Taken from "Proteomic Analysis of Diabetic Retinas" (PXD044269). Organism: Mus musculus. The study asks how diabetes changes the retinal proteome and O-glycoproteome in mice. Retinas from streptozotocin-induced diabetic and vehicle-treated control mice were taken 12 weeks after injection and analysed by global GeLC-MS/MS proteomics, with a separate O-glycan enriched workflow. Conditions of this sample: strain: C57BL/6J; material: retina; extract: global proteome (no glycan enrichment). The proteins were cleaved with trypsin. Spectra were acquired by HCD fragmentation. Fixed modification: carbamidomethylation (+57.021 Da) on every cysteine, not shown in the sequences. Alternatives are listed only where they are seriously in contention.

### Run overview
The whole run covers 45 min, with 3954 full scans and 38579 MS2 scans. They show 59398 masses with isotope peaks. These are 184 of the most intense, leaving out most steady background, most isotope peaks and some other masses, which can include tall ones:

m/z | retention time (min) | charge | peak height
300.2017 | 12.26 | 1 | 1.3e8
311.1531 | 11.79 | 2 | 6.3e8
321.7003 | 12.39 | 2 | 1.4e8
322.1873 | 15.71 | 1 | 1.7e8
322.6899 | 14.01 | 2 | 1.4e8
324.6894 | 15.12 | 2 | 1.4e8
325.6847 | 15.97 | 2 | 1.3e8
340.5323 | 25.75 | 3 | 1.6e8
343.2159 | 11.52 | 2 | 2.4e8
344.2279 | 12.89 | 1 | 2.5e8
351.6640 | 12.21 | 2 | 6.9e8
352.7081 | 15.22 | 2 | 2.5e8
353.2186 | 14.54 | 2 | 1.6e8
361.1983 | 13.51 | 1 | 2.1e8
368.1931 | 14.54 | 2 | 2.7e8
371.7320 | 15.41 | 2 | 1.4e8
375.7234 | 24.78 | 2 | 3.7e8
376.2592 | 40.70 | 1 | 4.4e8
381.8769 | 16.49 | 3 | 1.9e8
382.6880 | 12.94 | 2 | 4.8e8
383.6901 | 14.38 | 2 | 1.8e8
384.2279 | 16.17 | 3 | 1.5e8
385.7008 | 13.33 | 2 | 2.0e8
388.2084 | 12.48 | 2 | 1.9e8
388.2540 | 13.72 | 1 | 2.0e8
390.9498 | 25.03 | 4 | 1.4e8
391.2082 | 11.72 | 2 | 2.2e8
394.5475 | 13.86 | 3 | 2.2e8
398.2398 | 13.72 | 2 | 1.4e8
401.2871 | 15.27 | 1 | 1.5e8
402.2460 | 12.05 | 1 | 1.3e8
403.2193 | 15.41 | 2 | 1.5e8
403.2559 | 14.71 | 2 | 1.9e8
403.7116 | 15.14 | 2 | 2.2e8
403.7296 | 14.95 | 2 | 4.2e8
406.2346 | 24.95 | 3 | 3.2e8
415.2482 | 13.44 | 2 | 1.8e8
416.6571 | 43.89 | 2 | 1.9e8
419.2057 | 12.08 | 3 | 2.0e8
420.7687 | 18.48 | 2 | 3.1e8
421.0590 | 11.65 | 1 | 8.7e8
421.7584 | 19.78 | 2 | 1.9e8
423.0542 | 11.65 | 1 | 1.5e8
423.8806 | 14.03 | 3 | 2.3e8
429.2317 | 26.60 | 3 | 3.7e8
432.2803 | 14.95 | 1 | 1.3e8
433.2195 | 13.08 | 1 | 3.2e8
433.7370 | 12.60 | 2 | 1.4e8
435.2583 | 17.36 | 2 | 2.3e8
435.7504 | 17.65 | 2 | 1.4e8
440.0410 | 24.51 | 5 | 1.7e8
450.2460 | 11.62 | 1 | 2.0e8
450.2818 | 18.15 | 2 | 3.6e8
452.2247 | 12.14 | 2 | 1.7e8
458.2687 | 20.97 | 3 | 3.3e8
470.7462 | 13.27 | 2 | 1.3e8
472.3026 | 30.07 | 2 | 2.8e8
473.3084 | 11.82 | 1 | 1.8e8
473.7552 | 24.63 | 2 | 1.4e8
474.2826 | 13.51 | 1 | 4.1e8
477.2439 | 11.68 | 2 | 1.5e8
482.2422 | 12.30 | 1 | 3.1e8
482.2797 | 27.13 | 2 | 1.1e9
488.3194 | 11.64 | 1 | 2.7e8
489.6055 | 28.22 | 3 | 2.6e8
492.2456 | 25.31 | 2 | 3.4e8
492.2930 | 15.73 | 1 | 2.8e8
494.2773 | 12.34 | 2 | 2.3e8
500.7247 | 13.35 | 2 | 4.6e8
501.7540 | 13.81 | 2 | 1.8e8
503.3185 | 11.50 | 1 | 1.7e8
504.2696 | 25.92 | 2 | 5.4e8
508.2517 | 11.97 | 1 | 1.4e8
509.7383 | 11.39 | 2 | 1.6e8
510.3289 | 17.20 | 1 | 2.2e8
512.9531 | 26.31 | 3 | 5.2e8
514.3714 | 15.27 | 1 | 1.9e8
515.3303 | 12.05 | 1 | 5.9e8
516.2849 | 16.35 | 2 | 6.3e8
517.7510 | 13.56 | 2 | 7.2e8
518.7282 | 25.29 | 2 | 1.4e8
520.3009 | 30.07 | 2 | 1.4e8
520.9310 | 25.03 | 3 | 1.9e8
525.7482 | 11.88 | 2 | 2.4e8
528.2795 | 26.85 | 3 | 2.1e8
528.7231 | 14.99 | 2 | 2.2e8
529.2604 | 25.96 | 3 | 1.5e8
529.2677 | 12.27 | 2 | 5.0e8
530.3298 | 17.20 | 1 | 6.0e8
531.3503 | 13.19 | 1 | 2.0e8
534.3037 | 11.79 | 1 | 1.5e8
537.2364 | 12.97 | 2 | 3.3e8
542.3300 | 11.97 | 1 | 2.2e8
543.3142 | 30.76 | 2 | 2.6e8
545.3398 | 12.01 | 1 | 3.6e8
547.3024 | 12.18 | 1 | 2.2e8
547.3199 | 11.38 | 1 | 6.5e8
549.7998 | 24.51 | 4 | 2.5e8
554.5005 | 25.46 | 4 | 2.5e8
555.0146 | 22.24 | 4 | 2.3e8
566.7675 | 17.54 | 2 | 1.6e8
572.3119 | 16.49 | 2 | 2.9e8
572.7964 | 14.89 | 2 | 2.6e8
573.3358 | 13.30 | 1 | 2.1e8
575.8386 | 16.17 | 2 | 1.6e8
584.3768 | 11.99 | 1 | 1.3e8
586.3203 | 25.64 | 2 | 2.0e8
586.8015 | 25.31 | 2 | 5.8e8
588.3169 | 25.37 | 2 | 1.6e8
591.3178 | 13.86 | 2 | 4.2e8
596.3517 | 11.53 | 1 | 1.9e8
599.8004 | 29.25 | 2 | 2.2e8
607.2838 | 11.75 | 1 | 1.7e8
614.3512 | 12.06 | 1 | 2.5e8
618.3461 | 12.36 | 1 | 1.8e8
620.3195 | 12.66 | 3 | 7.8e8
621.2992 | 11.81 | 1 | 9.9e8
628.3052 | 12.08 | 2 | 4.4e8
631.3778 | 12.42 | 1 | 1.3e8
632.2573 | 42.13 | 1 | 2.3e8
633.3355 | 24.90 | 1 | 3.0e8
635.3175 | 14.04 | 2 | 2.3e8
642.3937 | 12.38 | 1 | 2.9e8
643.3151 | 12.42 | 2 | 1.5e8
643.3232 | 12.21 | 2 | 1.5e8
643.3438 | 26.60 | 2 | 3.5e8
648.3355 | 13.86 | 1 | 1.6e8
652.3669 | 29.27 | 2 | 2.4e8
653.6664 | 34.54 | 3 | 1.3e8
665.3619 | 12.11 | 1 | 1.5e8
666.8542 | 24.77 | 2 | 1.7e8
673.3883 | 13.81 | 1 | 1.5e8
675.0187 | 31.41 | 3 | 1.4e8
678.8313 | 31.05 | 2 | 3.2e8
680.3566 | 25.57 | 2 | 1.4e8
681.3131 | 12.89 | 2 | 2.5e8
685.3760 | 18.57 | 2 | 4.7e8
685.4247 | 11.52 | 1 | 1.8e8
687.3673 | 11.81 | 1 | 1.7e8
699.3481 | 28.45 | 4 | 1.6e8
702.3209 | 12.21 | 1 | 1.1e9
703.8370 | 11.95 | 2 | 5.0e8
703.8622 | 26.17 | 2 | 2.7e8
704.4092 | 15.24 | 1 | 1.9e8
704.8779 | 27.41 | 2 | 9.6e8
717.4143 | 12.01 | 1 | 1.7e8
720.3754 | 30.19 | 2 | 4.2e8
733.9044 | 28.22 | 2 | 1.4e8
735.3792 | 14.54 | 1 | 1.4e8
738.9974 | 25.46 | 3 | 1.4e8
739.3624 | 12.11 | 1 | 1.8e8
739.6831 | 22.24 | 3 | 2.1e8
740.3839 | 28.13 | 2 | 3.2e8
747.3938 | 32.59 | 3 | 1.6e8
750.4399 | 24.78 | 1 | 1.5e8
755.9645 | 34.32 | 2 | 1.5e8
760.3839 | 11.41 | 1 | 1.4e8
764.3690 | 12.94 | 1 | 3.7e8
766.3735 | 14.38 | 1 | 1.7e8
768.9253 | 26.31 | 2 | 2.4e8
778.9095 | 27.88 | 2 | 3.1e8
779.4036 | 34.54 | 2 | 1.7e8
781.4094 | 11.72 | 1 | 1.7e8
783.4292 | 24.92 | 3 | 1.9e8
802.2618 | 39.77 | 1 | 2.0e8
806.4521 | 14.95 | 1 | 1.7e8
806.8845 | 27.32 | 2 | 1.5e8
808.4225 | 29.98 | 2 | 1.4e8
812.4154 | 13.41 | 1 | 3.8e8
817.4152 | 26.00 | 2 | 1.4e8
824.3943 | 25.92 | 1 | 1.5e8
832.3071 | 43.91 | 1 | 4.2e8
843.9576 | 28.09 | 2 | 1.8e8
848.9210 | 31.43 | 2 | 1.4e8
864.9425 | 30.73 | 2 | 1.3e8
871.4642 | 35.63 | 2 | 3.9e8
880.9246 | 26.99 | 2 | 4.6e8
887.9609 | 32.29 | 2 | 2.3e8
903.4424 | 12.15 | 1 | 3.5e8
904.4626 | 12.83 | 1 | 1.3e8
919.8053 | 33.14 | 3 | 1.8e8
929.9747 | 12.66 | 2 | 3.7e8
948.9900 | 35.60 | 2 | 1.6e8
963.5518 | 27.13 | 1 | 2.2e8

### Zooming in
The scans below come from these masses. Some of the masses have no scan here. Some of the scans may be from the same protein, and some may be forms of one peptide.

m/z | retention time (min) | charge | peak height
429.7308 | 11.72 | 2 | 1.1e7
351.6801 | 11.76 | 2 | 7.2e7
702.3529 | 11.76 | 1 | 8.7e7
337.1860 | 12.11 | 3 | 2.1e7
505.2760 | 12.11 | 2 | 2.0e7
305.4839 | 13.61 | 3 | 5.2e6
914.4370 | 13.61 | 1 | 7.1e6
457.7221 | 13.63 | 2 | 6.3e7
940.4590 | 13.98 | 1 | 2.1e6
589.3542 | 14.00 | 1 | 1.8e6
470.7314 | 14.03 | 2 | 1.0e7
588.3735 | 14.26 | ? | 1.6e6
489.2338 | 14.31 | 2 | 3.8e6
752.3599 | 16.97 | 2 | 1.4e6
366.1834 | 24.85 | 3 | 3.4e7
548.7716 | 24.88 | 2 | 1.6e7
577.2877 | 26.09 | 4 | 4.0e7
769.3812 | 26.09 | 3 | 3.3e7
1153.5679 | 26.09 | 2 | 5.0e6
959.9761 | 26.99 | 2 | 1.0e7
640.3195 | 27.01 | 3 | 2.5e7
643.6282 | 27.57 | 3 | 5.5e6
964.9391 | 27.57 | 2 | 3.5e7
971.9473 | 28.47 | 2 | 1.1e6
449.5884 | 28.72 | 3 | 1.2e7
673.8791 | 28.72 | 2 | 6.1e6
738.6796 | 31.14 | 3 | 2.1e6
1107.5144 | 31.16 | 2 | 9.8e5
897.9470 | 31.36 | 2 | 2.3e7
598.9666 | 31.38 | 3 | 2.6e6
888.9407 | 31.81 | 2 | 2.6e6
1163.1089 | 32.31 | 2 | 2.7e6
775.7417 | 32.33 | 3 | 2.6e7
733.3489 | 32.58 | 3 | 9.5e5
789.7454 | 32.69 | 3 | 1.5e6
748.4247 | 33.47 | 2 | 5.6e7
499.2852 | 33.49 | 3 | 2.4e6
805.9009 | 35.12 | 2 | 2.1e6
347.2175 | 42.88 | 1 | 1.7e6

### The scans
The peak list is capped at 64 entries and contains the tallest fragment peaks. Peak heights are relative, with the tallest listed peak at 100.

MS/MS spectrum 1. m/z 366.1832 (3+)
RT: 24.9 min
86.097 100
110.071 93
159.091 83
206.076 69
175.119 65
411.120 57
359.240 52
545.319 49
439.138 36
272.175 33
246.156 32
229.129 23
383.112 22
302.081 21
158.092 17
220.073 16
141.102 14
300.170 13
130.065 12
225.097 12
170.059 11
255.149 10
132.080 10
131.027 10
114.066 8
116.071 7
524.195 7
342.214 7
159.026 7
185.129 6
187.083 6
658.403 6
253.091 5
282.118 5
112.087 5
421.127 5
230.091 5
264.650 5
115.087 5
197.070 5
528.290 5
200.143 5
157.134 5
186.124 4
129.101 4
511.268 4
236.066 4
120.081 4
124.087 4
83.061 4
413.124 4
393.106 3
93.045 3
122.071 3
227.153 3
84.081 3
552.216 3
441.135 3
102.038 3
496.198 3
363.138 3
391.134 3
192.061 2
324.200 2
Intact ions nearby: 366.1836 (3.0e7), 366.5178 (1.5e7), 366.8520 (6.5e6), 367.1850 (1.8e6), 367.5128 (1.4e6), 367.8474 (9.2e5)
Peak annotations: {"175.12": "y1 +R", "246.16": "y2 +A", "359.24": "y3 +I", "545.32": "y4 +W", "658.40": "y5 +L", "302.08": "b3 +M[Oxidation]GD[Dehydrated]", "439.14": "b4 +H", "220.07": "b4++", "158.09": "y1-NH3", "229.13": "y2-NH3", "342.21": "y3-NH3", "528.29": "y4-NH3", "264.65": "y4-NH3++", "421.13": "b4-H2O", "157.13": "int IA-CO", "185.13": "int IA", "272.18": "int LW-CO", "300.17": "int LW", "86.10": "imm. L/I", "110.07": "imm. H", "112.09": "imm. R-NH3", "159.09": "imm. W"}
Candidates, best first: {"M[Oxidation]GD[Dehydrated]HLWIAR": 0.85, "other": 0.15}

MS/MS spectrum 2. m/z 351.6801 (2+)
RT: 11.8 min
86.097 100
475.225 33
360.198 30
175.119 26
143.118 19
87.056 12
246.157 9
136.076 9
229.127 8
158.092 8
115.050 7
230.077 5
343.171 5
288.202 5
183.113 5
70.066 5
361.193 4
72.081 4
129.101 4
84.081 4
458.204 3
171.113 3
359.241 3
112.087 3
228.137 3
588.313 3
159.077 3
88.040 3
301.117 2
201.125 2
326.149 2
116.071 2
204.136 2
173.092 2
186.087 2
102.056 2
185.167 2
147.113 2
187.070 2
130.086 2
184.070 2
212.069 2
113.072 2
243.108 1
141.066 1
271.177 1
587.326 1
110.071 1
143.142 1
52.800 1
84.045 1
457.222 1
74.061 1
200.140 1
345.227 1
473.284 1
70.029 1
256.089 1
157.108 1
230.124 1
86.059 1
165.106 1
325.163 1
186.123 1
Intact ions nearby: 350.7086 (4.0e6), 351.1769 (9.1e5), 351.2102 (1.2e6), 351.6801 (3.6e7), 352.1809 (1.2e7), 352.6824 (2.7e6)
Peak annotations: {"175.12": "y1 +R", "246.16": "y2 +A", "360.20": "y3 +N", "475.23": "y4 +D", "588.31": "y5 +L", "115.05": "b2 +GG", "228.14": "b3 +L", "157.11": "y1-H2O", "158.09": "y1-NH3", "229.13": "y2-NH3", "457.22": "y4-H2O", "458.20": "y4-NH3", "87.06": "a2", "200.14": "a3", "343.17": "precursor-NH3++", "143.12": "int GL-CO", "171.11": "int GL", "186.09": "int NA", "230.08": "int DN", "301.12": "int DNA", "86.10": "imm. L/I", "88.04": "imm. D", "112.09": "imm. R-NH3"}
Candidates, best first: {"GGLDNAR": 0.95}

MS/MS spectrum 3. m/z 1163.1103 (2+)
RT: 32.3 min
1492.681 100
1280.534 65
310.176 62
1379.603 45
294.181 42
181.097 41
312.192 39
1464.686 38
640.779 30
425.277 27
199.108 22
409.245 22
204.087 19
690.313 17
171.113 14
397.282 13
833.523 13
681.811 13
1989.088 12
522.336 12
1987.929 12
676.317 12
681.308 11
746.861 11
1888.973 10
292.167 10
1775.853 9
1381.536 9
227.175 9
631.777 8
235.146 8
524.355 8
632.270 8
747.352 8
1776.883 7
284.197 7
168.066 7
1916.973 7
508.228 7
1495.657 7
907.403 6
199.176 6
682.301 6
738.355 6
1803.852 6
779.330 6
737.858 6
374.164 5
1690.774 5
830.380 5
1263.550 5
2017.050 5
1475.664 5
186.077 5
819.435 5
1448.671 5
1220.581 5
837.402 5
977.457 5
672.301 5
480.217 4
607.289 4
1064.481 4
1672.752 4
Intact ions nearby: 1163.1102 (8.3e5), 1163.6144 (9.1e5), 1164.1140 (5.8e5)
Peak annotations: {"310.18": "y2 +YK", "409.25": "y3 +V", "522.34": "y4 +L", "833.52": "y7 +PTL", "374.16": "b4", "830.38": "b9", "977.46": "b10 +F", "1064.48": "b11 +S", "1280.53": "b13 +TD", "640.78": "b13++", "1379.60": "b14 +V", "690.31": "b14++", "1492.68": "b15 +L", "746.86": "b15++", "1690.77": "b17 +PT", "1803.85": "b18 +L", "1916.97": "b19 +L", "292.17": "y2-H2O", "631.78": "b13-H2O++", "632.27": "b13-NH3++", "681.31": "b14-H2O++", "681.81": "b14-NH3++", "1475.66": "b15-NH3", "737.86": "b15-H2O++", "738.36": "b15-NH3++", "837.40": "b17-NH3++", "1888.97": "a19", "171.11": "int PT-CO", "181.10": "int PT-H2O", "199.11": "int PT", "227.18": "int LL", "294.18": "int LPT-H2O", "312.19": "int LPT", "425.28": "int LPTL"}
Candidates, best first: {"ASNTGAGDRFSTDVLPTLLVYK": 0.99}

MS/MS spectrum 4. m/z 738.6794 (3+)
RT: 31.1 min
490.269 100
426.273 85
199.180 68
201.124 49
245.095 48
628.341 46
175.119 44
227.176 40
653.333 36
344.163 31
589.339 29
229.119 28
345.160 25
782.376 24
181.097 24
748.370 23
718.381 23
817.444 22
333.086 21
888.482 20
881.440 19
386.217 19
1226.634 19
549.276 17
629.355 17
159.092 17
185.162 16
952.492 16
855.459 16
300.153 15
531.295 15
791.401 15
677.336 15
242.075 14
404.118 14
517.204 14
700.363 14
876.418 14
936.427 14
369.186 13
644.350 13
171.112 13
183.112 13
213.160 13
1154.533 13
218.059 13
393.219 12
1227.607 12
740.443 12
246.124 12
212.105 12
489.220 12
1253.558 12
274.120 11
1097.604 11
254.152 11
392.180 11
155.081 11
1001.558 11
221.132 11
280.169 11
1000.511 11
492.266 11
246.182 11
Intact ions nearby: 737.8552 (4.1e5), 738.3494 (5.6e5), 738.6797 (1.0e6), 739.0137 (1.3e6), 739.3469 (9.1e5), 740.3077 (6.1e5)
Peak annotations: {"246.18": "y2 +VK", "393.22": "y3 +M[Oxidation]", "490.27": "y4 +P", "653.33": "y5 +Y", "782.38": "y6 +E", "881.44": "y7 +V", "952.49": "y8 +A", "218.06": "b2 +GC", "333.09": "b3 +D", "404.12": "b4 +A", "517.20": "b5 +L", "426.27": "y4-CH4SO", "718.38": "y6-CH4SO", "817.44": "y7-CH4SO", "888.48": "y8-CH4SO", "300.15": "int DAL", "344.16": "int PM[Oxidation]V", "345.16": "int LAC", "392.18": "int VEY"}
Candidates, best first: {"GCDALNSSLACLAVEYPM[Oxidation]VK": 0.99}

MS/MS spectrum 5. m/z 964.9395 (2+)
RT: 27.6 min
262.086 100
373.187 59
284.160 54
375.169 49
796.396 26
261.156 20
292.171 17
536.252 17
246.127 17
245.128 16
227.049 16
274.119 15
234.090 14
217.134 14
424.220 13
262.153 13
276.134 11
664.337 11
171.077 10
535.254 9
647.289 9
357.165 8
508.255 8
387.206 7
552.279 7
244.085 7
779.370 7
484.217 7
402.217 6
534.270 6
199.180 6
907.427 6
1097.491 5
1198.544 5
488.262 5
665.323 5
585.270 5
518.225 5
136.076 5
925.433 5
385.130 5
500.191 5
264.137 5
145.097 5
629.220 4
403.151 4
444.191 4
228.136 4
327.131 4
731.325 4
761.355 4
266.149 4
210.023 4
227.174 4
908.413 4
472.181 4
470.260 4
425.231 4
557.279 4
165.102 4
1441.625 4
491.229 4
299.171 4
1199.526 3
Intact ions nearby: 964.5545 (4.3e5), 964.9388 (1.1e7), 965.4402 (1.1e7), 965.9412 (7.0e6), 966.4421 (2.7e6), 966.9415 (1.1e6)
Peak annotations: {"261.16": "y2 +KN", "424.22": "y3 +Y", "552.28": "y4 +Q", "796.40": "y6 +PF", "925.43": "y7 +E", "1097.49": "y9 +GD", "1198.54": "y10 +T", "1441.63": "y12 +NE", "262.09": "b2 +TC", "375.17": "b3 +L", "534.27": "y4-H2O", "535.25": "y4-NH3", "779.37": "y6-NH3", "907.43": "y7-H2O", "908.41": "y7-NH3", "357.17": "b3-H2O", "585.27": "b5-NH3", "234.09": "a2", "199.18": "int LL-CO", "217.13": "int PF-CO", "227.17": "int LL", "228.14": "int LN", "245.13": "int PF", "276.13": "int FQ", "373.19": "int PFQ", "387.21": "int CLL", "470.26": "int LLNE", "536.25": "int PFQY", "136.08": "imm. Y"}
Candidates, best first: {"TCLLNETGDEPFQYKN": 0.99}

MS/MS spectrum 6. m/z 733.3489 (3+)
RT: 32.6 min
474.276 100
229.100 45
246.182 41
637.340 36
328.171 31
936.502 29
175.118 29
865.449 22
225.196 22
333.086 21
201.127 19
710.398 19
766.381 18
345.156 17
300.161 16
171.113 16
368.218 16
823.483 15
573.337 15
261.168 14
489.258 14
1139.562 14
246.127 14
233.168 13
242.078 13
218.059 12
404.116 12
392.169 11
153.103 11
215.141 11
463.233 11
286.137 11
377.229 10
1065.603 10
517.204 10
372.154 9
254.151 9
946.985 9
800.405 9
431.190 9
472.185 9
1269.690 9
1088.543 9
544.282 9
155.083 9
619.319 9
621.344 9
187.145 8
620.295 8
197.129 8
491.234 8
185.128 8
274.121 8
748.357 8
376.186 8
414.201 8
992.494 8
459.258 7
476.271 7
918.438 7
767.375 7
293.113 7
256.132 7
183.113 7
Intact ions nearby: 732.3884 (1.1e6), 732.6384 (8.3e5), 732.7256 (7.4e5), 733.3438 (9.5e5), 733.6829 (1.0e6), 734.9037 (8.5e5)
Against scan 4, this peptide measures about 15.99 Da lighter. The peaks in common include scan 4's b2, b3, b5 and y2. Moved by the same mass: scan 4's y3 to 377.23, y4 to 474.28, y5 to 637.34, y6 to 766.38, y7 to 865.45.
Peak annotations: {"246.18": "y2 +VK", "377.23": "y3 +M", "474.28": "y4 +P", "637.34": "y5 +Y", "766.38": "y6 +E", "865.45": "y7 +V", "936.50": "y8 +A", "218.06": "b2 +GC", "333.09": "b3 +D", "517.20": "b5 +AL", "328.17": "int PMV", "414.20": "int DALN", "491.23": "int YPMV"}
Candidates, best first: {"GCDALNSSLACLAVEYPMVK": 0.99}

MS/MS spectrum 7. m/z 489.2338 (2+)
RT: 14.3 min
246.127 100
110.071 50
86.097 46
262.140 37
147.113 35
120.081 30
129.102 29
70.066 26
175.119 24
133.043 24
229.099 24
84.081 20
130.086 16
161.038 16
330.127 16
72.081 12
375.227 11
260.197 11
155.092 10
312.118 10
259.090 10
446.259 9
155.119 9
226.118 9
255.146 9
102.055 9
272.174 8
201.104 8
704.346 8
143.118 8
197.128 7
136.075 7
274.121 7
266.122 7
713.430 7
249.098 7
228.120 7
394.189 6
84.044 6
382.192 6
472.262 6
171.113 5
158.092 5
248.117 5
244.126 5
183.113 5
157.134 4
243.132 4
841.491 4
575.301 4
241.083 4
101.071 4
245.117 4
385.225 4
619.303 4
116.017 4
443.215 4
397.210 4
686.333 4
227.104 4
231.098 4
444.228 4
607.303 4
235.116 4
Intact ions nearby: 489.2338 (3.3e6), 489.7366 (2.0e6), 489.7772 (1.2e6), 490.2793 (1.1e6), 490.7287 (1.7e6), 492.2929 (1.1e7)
Peak annotations: {"147.11": "y1 +K", "262.14": "y2 +D", "375.23": "y3 +I", "446.26": "y4 +A", "575.30": "y5 +E", "704.35": "y6 +E", "274.12": "b2 +CI", "129.10": "y1-H2O", "130.09": "y1-NH3", "244.13": "y2-H2O", "245.12": "y2-NH3", "686.33": "y6-H2O", "133.04": "a1", "246.13": "a2", "312.12": "int EEA-H2O", "330.13": "int EEA", "443.22": "int IEEA", "84.04": "imm. E-H2O", "84.08": "imm. K-NH3", "86.10": "imm. L/I", "102.06": "imm. E"}
Candidates, best first: {"CIEEAIDK": 0.99}

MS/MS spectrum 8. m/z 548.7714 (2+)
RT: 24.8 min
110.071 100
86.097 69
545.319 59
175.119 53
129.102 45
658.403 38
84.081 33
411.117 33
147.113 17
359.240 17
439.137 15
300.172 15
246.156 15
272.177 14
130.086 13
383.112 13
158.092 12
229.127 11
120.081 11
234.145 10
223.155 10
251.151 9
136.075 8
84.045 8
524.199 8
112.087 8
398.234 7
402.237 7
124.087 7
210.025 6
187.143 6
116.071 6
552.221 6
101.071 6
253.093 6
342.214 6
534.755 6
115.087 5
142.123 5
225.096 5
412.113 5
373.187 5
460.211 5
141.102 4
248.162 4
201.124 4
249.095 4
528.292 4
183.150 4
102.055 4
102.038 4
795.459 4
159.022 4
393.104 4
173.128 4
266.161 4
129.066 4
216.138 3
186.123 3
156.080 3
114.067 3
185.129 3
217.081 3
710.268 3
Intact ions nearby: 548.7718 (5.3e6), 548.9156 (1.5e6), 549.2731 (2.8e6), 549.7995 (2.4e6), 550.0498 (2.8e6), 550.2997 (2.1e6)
The same neutral mass as scan 1, in a different charge state and at about the same time. Shared peaks include that scan's b4, y1, y2, y3, y4 and y5.
Peak annotations: {"175.12": "y1 +R", "246.16": "y2 +A", "359.24": "y3 +I", "545.32": "y4 +W", "658.40": "y5 +L", "795.46": "y6 +H", "398.23": "y6++", "439.14": "b4", "552.22": "b5 +L", "158.09": "y1-NH3", "229.13": "y2-NH3", "342.21": "y3-NH3", "528.29": "y4-NH3", "185.13": "int IA", "223.16": "int HL-CO", "251.15": "int HL", "272.18": "int LW-CO", "300.17": "int LW", "86.10": "imm. L/I", "110.07": "imm. H", "112.09": "imm. R-NH3"}
Candidates, best first: {"M[Oxidation]GD[Dehydrated]HLWIAR": 0.90}

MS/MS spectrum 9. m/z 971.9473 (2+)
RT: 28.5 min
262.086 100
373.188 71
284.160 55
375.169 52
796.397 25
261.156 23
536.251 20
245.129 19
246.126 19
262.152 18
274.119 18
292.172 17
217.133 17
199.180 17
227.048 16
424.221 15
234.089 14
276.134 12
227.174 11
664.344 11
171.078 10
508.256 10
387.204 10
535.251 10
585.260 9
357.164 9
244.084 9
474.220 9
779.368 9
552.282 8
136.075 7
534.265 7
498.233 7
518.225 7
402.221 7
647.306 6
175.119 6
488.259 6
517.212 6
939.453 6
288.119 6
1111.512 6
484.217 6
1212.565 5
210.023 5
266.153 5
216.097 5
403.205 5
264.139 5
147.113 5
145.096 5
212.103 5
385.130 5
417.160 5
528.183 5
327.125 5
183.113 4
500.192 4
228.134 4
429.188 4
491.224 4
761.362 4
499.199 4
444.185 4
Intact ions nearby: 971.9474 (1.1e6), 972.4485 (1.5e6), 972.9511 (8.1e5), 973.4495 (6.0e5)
Compared with scan 5, this peptide measures about 14.02 Da heavier. Shared peaks include that scan's b2, b3, y2, y3, y4 and y6. Shifted by that mass: that scan's y7 to 939.45, y9 to 1111.51, y10 to 1212.57.
Peak annotations: {"261.16": "y2 +KN", "424.22": "y3 +Y", "552.28": "y4 +Q", "796.40": "y6 +PF", "939.45": "y7 +E[Methyl]", "1111.51": "y9 +GD", "1212.57": "y10 +T", "262.09": "b2 +TC", "375.17": "b3 +L", "488.26": "b4 +L", "534.27": "y4-H2O", "535.25": "y4-NH3", "779.37": "y6-NH3", "357.16": "b3-H2O", "585.26": "b5-NH3", "234.09": "a2", "288.12": "int ETG", "373.19": "int PFQ", "417.16": "int TGDE[Methyl]", "536.25": "int PFQY", "664.34": "int PFQYK", "136.08": "imm. Y"}
Candidates, best first: {"TCLLNETGDE[Methyl]PFQYKN": 0.90}

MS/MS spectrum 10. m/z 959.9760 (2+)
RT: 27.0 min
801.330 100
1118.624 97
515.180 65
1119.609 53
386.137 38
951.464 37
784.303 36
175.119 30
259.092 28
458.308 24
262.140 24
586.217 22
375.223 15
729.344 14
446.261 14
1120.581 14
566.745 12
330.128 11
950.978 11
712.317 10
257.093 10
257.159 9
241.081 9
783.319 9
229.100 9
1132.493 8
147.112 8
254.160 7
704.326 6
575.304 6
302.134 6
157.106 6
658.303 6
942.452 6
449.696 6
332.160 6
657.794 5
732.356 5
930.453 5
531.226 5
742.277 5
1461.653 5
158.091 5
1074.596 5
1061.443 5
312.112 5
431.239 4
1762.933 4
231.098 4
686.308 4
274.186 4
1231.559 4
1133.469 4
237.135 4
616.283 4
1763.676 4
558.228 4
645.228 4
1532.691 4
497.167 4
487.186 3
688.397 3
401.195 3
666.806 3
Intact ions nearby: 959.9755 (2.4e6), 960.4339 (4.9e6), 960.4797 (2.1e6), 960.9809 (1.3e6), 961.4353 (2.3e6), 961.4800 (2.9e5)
Peak annotations: {"175.12": "y1 +R", "274.19": "y2 +V", "458.31": "y4 +AI", "688.40": "y6 +TE", "1118.62": "y10", "254.16": "b2 +RP", "686.31": "b6", "801.33": "b7 +D", "449.70": "b8++ +P", "1061.44": "b9 +Y", "531.23": "b9++", "1132.49": "b10 +A", "566.75": "b10++", "1231.56": "b11 +V", "616.28": "b11++", "666.81": "b12++ +T", "1461.65": "b13 +E", "1532.69": "b14 +A", "158.09": "y1-NH3", "257.16": "y2-NH3", "237.14": "b2-NH3", "783.32": "b7-H2O", "784.30": "b7-NH3", "558.23": "b10-NH3++", "657.79": "b12-H2O++", "658.30": "b12-NH3++", "950.98": "precursor-H2O++", "951.46": "precursor-NH3++", "231.10": "int TE", "302.13": "int TEA", "332.16": "int PYA", "645.23": "int PSANCD"}
Candidates, best first: {"RPSANCDPYAVTEAIVR": 0.99}

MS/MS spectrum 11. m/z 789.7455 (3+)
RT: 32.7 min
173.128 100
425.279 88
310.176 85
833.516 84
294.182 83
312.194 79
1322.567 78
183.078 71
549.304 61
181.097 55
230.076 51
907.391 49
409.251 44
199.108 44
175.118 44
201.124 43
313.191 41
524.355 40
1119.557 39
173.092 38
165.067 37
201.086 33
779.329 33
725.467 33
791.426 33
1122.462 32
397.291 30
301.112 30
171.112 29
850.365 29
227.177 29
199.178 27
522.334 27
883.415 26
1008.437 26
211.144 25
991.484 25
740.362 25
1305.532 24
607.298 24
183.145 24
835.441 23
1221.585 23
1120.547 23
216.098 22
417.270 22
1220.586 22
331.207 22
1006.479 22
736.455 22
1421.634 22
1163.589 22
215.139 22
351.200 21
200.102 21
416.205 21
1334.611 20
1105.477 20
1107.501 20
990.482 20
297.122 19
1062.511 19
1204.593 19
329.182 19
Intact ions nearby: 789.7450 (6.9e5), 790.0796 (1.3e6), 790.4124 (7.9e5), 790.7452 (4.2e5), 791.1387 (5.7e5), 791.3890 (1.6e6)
Peak annotations: {"310.18": "y2 +YK", "409.25": "y3 +V", "522.33": "y4 +L", "736.46": "y6 +TL", "833.52": "y7 +P", "201.09": "b2 +[Acetyl]-AS", "1322.57": "b13", "1421.63": "b14 +V", "183.08": "b2-H2O", "297.12": "b3-H2O", "1305.53": "b13-NH3", "173.09": "a2", "294.18": "int LPT-H2O", "312.19": "int LPT", "425.28": "int LPTL"}
Candidates, best first: {"[Acetyl]-ASNTGAGDRFSTDVLPTLLVYK": 0.40, "other": 0.60}

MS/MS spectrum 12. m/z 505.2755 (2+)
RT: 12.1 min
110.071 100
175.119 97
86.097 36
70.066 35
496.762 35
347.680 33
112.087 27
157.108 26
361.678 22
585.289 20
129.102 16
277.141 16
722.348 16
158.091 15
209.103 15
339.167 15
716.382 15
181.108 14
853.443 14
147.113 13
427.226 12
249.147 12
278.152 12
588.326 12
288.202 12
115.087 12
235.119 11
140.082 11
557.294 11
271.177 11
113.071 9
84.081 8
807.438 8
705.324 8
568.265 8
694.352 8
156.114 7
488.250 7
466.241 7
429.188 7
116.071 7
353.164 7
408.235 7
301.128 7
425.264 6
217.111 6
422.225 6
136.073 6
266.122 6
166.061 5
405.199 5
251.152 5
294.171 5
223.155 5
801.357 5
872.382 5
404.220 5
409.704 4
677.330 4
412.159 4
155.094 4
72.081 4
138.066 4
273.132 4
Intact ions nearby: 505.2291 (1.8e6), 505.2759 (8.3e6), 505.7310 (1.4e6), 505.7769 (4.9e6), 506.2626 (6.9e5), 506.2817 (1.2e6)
Peak annotations: {"175.12": "y1 +R", "288.20": "y2 +I", "425.26": "y3 +H", "588.33": "y4 +Y", "716.38": "y5 +Q", "853.44": "y6 +H", "427.23": "y6++", "422.23": "b3 +RHQ", "585.29": "b4 +Y", "722.35": "b5 +H", "361.68": "b5++", "157.11": "y1-H2O", "158.09": "y1-NH3", "271.18": "y2-NH3", "408.24": "y3-NH3", "277.14": "b2-NH3", "405.20": "b3-NH3", "568.27": "b4-NH3", "705.32": "b5-NH3", "353.16": "b5-NH3++", "409.70": "b6-NH3++", "557.29": "a4", "694.35": "a5", "496.76": "precursor-NH3++", "223.16": "int HI-CO", "251.15": "int HI", "301.13": "int YH", "429.19": "int HQY", "86.10": "imm. L/I", "110.07": "imm. H", "112.09": "imm. R-NH3", "136.07": "imm. Y"}
Candidates, best first: {"RHQYHIR": 0.99}

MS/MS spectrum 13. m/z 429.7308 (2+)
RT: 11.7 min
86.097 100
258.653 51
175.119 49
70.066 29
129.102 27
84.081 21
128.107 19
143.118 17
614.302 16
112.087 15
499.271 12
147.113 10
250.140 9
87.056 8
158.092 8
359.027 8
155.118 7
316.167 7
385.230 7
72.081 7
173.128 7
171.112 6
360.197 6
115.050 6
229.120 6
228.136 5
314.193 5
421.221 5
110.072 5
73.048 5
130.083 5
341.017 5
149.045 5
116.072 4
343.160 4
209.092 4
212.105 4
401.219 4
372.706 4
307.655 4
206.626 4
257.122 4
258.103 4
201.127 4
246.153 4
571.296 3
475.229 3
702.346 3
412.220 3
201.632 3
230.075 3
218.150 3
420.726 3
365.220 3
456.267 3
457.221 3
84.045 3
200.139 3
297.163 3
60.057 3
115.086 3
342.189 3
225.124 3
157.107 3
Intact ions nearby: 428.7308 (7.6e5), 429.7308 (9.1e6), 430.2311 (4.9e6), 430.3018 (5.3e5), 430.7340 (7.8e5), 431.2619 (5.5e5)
Against scan 2, the neutral mass is about 156.10 Da heavier. Recurring here: scan 2's b2, b3 and y1.
Peak annotations: {"175.12": "y1 +R", "258.65": "y4++ +NAR", "316.17": "y5++ +D", "372.71": "y6++ +L", "401.22": "y7++ +G", "115.05": "b2 +GG", "228.14": "b3 +L", "343.16": "b4 +D", "157.11": "y1-H2O", "158.09": "y1-NH3", "314.19": "y2-NH3", "385.23": "y3-NH3", "499.27": "y4-NH3", "250.14": "y4-NH3++", "614.30": "y5-NH3", "307.66": "y5-NH3++", "87.06": "a2", "200.14": "a3", "420.73": "precursor-H2O++", "421.22": "precursor-NH3++", "143.12": "int GL-CO", "171.11": "int GL", "229.12": "int LD", "230.08": "int DN", "342.19": "int NAR", "86.10": "imm. L/I", "112.09": "imm. R-NH3"}
Candidates, best first: {"GGLDNARR": 0.99}

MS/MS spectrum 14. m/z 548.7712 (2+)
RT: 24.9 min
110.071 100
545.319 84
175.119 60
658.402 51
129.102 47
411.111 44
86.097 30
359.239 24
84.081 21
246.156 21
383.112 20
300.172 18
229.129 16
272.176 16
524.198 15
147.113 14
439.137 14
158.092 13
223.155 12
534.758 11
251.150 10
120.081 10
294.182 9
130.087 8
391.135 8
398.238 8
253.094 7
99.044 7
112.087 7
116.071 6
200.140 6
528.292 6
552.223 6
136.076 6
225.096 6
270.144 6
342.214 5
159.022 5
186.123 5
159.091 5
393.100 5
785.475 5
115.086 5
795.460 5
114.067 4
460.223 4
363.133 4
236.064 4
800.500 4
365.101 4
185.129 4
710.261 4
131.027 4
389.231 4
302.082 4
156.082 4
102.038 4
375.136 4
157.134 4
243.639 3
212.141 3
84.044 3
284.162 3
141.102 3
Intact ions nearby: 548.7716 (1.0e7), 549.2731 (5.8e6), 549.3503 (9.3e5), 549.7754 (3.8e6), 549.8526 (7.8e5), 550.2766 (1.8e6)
Same neutral mass as scan 1, in a different charge state and at about the same time. Shared peaks include scan 1's b3, b4, y1, y2, y3, y4 and y5.
Peak annotations: {"175.12": "y1 +R", "246.16": "y2 +A", "359.24": "y3 +I", "545.32": "y4 +W", "658.40": "y5 +L", "795.46": "y6 +H", "398.24": "y6++", "302.08": "b3 +M[Oxidation]GD[Dehydrated]", "439.14": "b4 +H", "552.22": "b5 +L", "158.09": "y1-NH3", "229.13": "y2-NH3", "342.21": "y3-NH3", "528.29": "y4-NH3", "157.13": "int IA-CO", "185.13": "int IA", "223.16": "int HL-CO", "251.15": "int HL", "272.18": "int LW-CO", "300.17": "int LW", "86.10": "imm. L/I", "110.07": "imm. H", "112.09": "imm. R-NH3", "159.09": "imm. W"}
Candidates, best first: {"M[Oxidation]GD[Dehydrated]HLWIAR": 0.90}

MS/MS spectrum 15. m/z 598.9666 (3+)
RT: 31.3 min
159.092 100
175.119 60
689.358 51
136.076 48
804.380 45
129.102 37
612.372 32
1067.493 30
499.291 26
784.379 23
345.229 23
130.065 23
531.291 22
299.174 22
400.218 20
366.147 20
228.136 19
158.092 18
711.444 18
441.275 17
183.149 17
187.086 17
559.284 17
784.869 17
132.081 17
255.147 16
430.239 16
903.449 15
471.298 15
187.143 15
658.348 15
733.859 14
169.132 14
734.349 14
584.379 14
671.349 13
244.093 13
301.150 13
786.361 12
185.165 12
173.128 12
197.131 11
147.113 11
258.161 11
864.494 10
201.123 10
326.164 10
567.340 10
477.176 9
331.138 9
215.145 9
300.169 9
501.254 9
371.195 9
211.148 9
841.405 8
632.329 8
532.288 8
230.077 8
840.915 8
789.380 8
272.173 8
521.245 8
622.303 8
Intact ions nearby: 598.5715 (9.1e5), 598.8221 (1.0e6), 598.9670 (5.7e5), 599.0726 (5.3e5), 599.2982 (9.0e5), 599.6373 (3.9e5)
Peak annotations: {"175.12": "y1 +R", "345.23": "y3 +GL", "531.29": "y5 +GE", "632.33": "y6 +T", "689.36": "y7 +G", "804.38": "y8 +D", "903.45": "y9 +V", "784.38": "y14++", "228.14": "b2 +VQ", "299.17": "b3 +A", "158.09": "y1-NH3", "671.35": "y7-H2O", "786.36": "y8-H2O", "244.09": "int GEG", "272.17": "int IW-CO", "300.17": "int IW", "366.15": "int AMY", "136.08": "imm. Y", "159.09": "imm. W"}
Candidates, best first: {"VQAMYIWVDGTGEGLR": 0.99}

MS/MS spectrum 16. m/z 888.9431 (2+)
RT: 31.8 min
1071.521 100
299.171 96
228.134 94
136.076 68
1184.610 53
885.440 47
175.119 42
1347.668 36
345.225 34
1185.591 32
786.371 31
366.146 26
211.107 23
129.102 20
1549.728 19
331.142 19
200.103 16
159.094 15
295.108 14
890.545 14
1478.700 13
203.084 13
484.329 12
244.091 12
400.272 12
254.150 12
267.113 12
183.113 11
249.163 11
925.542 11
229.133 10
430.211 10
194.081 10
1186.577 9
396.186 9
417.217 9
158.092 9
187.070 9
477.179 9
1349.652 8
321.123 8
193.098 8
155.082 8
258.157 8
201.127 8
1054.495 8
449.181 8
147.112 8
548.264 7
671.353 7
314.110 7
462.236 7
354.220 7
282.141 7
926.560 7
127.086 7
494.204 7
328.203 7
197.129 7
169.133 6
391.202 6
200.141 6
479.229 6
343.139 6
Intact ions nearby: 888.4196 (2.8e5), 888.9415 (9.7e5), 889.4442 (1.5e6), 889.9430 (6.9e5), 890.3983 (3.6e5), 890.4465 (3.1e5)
Peak annotations: {"175.12": "y1 +R", "345.23": "y3 +GL", "671.35": "y7", "786.37": "y8 +D", "885.44": "y9 +V", "1071.52": "y10 +W", "1184.61": "y11 +I", "1347.67": "y12 +Y", "1478.70": "y13 +M", "1549.73": "y14 +A", "228.13": "b2 +VQ", "299.17": "b3 +A", "430.21": "b4 +M", "158.09": "y1-NH3", "328.20": "y3-NH3", "1054.50": "y10-NH3", "211.11": "b2-NH3", "282.14": "b3-NH3", "200.14": "a2", "187.07": "int GE", "200.10": "int QA", "203.08": "int AM", "244.09": "int GEG", "331.14": "int QAM", "366.15": "int AMY", "479.23": "int AMYI", "494.20": "int QAMY", "136.08": "imm. Y", "159.09": "imm. W"}
Candidates, best first: {"VQAMYIWVDGT[Dehydrated]GEGLR": 0.40, "VQAMYIWVDGTGE[Dehydrated]GLR": 0.35, "VQAMYIWVD[Dehydrated]GTGEGLR": 0.10}

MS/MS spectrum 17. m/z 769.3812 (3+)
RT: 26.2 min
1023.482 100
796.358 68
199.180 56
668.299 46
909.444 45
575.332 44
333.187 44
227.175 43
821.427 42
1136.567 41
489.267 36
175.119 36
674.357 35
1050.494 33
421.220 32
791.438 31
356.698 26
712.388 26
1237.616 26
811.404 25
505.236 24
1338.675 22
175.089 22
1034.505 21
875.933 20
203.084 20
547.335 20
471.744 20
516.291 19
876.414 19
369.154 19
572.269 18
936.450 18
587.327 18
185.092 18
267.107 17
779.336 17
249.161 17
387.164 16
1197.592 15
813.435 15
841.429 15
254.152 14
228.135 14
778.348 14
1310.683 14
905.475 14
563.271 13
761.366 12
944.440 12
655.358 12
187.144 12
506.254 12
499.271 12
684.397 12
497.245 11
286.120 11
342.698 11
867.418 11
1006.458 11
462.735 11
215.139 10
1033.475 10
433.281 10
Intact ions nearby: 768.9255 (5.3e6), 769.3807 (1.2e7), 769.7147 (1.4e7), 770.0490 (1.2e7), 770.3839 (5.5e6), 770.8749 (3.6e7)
Peak annotations: {"175.12": "y1 +R", "516.29": "y5", "587.33": "y6 +A", "674.36": "y7 +S", "821.43": "y8 +F", "936.45": "y9 +D", "1050.49": "y10 +N", "575.33": "b5", "712.39": "b6 +H", "356.70": "b6++", "841.43": "b7 +E", "421.22": "b7++", "471.74": "b8++ +T", "1033.48": "y10-NH3", "462.74": "b8-H2O++", "506.25": "b9-H2O++", "563.27": "b10-H2O++", "547.34": "a5", "684.40": "a6", "813.44": "a7", "228.14": "int AGV"}
Candidates, best first: {"RLTGFHETSNINDFSAGVANR": 0.99}

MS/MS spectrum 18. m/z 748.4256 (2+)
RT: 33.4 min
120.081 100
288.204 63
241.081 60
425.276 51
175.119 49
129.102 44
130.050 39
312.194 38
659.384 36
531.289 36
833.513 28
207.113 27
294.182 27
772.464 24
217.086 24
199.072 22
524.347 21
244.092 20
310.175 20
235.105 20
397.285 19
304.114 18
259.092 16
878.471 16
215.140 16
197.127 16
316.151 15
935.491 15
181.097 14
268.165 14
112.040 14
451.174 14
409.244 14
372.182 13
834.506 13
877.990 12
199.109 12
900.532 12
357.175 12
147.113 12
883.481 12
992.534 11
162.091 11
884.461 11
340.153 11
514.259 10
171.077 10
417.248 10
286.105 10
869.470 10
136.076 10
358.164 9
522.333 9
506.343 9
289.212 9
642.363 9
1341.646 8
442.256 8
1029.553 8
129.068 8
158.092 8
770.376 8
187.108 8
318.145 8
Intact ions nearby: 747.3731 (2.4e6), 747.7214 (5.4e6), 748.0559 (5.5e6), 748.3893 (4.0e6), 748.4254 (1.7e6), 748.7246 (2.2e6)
Compared with scan 3, the neutral mass is about 829.37 Da lighter. Recurring here: that scan's y2, y3, y4 and y7. Moved by the same mass: that scan's b11 to 235.11 (b2 here), b13 to 451.17 (b4 here).
Peak annotations: {"147.11": "y1 +K", "310.18": "y2 +Y", "409.24": "y3 +V", "522.33": "y4 +L", "833.51": "y7 +PTL", "235.11": "b2 +FS", "451.17": "b4 +TD", "129.10": "y1-H2O", "318.15": "b3-H2O", "207.11": "a2", "286.11": "int STD-H2O", "294.18": "int LPT-H2O", "304.11": "int STD", "312.19": "int LPT", "316.15": "int TDV", "425.28": "int LPTL", "524.35": "int PTLLV", "120.08": "imm. F", "136.08": "imm. Y"}
Candidates, best first: {"FSTDVLPTLLVYK": 0.99}

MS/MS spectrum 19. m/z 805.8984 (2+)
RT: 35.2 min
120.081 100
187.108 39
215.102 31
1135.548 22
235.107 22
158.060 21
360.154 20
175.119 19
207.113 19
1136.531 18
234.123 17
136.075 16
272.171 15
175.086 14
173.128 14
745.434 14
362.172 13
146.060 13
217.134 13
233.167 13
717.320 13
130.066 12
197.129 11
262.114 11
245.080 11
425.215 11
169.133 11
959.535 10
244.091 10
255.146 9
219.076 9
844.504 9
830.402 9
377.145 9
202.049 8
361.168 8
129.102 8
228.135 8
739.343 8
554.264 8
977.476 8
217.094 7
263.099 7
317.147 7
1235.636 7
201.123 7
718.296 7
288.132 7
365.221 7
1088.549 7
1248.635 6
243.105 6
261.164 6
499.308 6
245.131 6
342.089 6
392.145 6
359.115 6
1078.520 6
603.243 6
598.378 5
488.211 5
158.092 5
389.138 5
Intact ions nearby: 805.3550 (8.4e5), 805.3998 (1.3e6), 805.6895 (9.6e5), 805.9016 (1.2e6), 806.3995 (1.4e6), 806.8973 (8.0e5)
Peak annotations: none made
Candidates, best first: no reliable match

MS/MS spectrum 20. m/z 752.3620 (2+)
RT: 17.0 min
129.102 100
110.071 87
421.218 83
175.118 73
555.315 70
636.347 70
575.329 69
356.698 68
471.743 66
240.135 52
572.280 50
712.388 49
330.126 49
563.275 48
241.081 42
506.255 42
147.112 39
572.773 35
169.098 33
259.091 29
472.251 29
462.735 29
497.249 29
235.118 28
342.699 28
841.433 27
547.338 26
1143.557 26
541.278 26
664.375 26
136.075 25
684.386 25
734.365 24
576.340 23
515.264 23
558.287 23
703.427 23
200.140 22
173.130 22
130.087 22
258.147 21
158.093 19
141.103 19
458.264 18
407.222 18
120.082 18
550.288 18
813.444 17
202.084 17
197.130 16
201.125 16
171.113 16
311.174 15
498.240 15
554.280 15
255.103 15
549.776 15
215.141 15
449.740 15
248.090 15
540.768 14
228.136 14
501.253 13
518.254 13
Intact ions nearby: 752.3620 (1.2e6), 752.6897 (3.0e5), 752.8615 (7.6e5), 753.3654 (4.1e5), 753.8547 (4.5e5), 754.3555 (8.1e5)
Compared with scan 17, the neutral mass is about 802.41 Da lighter. Shared peaks include that scan's b5, b6, b6++, b7, b7++ and b8++.
Peak annotations: {"248.09": "y2 +ND", "575.33": "b5", "712.39": "b6 +H", "356.70": "b6++", "841.43": "b7 +E", "421.22": "b7++", "471.74": "b8++ +T", "515.26": "b9++ +S", "1143.56": "b10 +N", "572.28": "b10++", "462.74": "b8-H2O++", "506.26": "b9-H2O++", "563.28": "b10-H2O++", "547.34": "a5", "110.07": "imm. H", "120.08": "imm. F"}
Candidates, best first: {"RLTGFHETSNIND": 0.99}

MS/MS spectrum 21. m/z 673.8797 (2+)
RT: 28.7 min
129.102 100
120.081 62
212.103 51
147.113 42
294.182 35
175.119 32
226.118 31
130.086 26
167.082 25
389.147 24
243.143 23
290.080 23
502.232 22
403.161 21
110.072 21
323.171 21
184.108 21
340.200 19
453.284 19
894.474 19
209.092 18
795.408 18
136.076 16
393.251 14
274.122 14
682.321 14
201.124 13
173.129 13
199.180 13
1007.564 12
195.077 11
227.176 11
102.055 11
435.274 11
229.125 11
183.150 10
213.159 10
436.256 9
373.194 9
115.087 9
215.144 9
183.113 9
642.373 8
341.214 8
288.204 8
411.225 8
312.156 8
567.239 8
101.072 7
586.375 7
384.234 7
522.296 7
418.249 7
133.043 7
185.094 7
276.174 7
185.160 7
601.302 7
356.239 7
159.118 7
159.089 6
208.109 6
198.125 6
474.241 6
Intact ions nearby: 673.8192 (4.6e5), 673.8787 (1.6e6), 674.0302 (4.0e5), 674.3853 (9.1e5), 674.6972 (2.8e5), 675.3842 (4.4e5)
Peak annotations: {"147.11": "y1 +K", "294.18": "y2 +F", "393.25": "y3 +V", "522.30": "y4 +E", "682.32": "y5 +C", "795.41": "y6 +L", "894.47": "y7 +V", "1007.56": "y8 +L", "212.10": "b2 +PN", "340.20": "b3 +K", "453.28": "b4 +L", "129.10": "y1-H2O", "130.09": "y1-NH3", "195.08": "b2-NH3", "323.17": "b3-NH3", "435.27": "b4-H2O", "436.26": "b4-NH3", "184.11": "a2", "373.19": "int VLC", "389.15": "int CEV", "502.23": "int VLCE", "102.06": "imm. E", "120.08": "imm. F", "133.04": "imm. C(cam)"}
Candidates, best first: {"PNKLVLCEVFK": 0.99}

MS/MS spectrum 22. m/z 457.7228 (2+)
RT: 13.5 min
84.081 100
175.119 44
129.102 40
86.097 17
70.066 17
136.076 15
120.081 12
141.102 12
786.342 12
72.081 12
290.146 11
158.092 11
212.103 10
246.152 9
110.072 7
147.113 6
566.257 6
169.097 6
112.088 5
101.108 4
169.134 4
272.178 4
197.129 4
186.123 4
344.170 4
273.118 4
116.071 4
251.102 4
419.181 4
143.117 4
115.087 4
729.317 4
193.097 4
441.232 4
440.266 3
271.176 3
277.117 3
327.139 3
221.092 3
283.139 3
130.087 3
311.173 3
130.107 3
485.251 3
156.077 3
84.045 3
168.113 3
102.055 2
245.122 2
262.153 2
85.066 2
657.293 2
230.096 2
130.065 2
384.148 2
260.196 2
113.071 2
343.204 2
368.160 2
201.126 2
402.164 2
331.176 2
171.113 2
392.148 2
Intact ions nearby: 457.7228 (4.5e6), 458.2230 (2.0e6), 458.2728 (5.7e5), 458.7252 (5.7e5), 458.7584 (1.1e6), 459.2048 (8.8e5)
Peak annotations: {"175.12": "y1 +R", "290.15": "y2 +D", "566.26": "y4 +FE", "729.32": "y5 +Y", "786.34": "y6 +G", "186.12": "b2 +KG", "158.09": "y1-NH3", "273.12": "y2-NH3", "402.16": "y3-NH3", "168.11": "b2-H2O", "169.10": "b2-NH3", "331.18": "b3-H2O", "101.11": "a1", "368.16": "int GYF", "84.05": "imm. E-H2O", "84.08": "imm. K-NH3", "102.06": "imm. E", "112.09": "imm. R-NH3", "120.08": "imm. F", "136.08": "imm. Y"}
Candidates, best first: {"KGYFEDR": 0.99}

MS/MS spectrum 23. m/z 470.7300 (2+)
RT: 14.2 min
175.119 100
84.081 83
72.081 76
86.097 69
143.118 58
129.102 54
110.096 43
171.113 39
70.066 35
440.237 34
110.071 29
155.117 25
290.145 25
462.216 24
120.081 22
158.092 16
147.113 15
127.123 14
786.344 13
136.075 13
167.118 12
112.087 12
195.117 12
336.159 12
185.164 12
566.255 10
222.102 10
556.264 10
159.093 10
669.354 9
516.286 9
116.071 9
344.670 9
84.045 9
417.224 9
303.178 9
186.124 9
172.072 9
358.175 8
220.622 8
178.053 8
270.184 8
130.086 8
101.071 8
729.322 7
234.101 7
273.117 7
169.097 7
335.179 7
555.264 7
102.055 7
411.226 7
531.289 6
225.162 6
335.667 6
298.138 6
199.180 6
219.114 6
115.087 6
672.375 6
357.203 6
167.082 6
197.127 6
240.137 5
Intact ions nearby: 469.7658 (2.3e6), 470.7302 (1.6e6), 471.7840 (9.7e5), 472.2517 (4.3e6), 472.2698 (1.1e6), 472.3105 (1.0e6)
Relative to scan 22, this peptide measures about 26.01 Da heavier. Recurring here: that scan's y1, y2, y4, y5 and y6.
Peak annotations: {"175.12": "y1 +R", "290.15": "y2 +D", "566.26": "y4 +FE", "729.32": "y5 +Y", "786.34": "y6 +G", "155.12": "b1 +[Delta:H(2)C(2)]-K", "158.09": "y1-NH3", "273.12": "y2-NH3", "358.18": "b3-NH3", "127.12": "a1", "462.22": "precursor-NH3++", "84.05": "imm. E-H2O", "84.08": "imm. K-NH3", "102.06": "imm. E", "112.09": "imm. R-NH3", "120.08": "imm. F", "136.08": "imm. Y"}
Candidates, best first: {"[Delta:H(2)C(2)]-KGYFEDR": 0.90}

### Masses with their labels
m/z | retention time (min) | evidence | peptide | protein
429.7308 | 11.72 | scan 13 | GGLDNARR | Glul
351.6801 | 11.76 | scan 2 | GGLDNAR | Glul
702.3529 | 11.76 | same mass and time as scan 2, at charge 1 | GGLDNAR | Glul
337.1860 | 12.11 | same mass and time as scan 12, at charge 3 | RHQYHIR | Glul
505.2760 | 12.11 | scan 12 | RHQYHIR | Glul
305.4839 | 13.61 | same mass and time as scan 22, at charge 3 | KGYFEDR | Glul
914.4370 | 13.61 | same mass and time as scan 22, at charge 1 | KGYFEDR | Glul
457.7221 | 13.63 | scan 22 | KGYFEDR | Glul
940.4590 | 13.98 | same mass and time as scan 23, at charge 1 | [Delta:H(2)C(2)]-KGYFEDR | Glul
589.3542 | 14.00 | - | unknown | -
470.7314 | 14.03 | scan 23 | [Delta:H(2)C(2)]-KGYFEDR | Glul
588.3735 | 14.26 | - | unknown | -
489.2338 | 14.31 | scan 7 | CIEEAIDK | Glul
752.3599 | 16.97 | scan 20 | RLTGFHETSNIND | Glul
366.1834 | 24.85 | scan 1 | M[Oxidation]GD[Dehydrated]HLWIAR | Glul
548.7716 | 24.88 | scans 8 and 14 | M[Oxidation]GD[Dehydrated]HLWIAR | Glul
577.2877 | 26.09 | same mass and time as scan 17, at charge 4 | RLTGFHETSNINDFSAGVANR | Glul
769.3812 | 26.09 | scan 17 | RLTGFHETSNINDFSAGVANR | Glul
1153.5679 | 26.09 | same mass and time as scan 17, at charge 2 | RLTGFHETSNINDFSAGVANR | Glul
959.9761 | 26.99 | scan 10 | RPSANCDPYAVTEAIVR | Glul
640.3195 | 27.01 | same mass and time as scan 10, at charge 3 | RPSANCDPYAVTEAIVR | Glul
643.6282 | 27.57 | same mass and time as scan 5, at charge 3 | TCLLNETGDEPFQYKN | Glul
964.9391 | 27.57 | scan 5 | TCLLNETGDEPFQYKN | Glul
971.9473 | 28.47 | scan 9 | TCLLNETGDE[Methyl]PFQYKN | Glul
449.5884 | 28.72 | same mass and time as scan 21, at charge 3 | PNKLVLCEVFK | Glul
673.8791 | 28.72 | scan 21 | PNKLVLCEVFK | Glul
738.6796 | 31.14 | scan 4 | GCDALNSSLACLAVEYPM[Oxidation]VK | Pdc
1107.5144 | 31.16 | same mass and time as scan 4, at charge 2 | GCDALNSSLACLAVEYPM[Oxidation]VK | Pdc
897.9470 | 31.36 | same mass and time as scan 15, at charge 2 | VQAMYIWVDGTGEGLR | Glul
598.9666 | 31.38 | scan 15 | VQAMYIWVDGTGEGLR | Glul
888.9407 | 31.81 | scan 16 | VQAMYIWVDGT[Dehydrated]GEGLR (site uncertain) | Glul
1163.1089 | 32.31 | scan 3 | ASNTGAGDRFSTDVLPTLLVYK | Pdc
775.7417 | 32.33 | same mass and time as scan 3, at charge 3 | ASNTGAGDRFSTDVLPTLLVYK | Pdc
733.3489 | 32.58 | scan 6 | GCDALNSSLACLAVEYPMVK | Pdc
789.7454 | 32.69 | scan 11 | [Acetyl]-ASNTGAGDRFSTDVLPTLLVYK (only a guess) | Pdc, if the peptide is right
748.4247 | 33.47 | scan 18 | FSTDVLPTLLVYK | Pdc
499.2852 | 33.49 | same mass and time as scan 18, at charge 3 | FSTDVLPTLLVYK | Pdc
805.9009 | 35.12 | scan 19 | unknown | -
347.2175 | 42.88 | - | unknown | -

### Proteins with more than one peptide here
- Scans 1, 2, 5, 7, 8, 9, 10, 12, 13, 14, 15, 16, 17, 20, 21, 22 and 23: 12 peptides of Glutamine synthetase (Glul, P15105). These scans cover residues 26-41, 93-103, 214-222, 269-276, 280-286, 292-319 and 334-373 of its 373 residues.
- Scans 3, 4, 6 and 18: 3 peptides of Phosducin (Pdc, Q9QW08). These scans cover residues 145-164 and 170-191 of its 244 residues. Scan 11 may belong here too.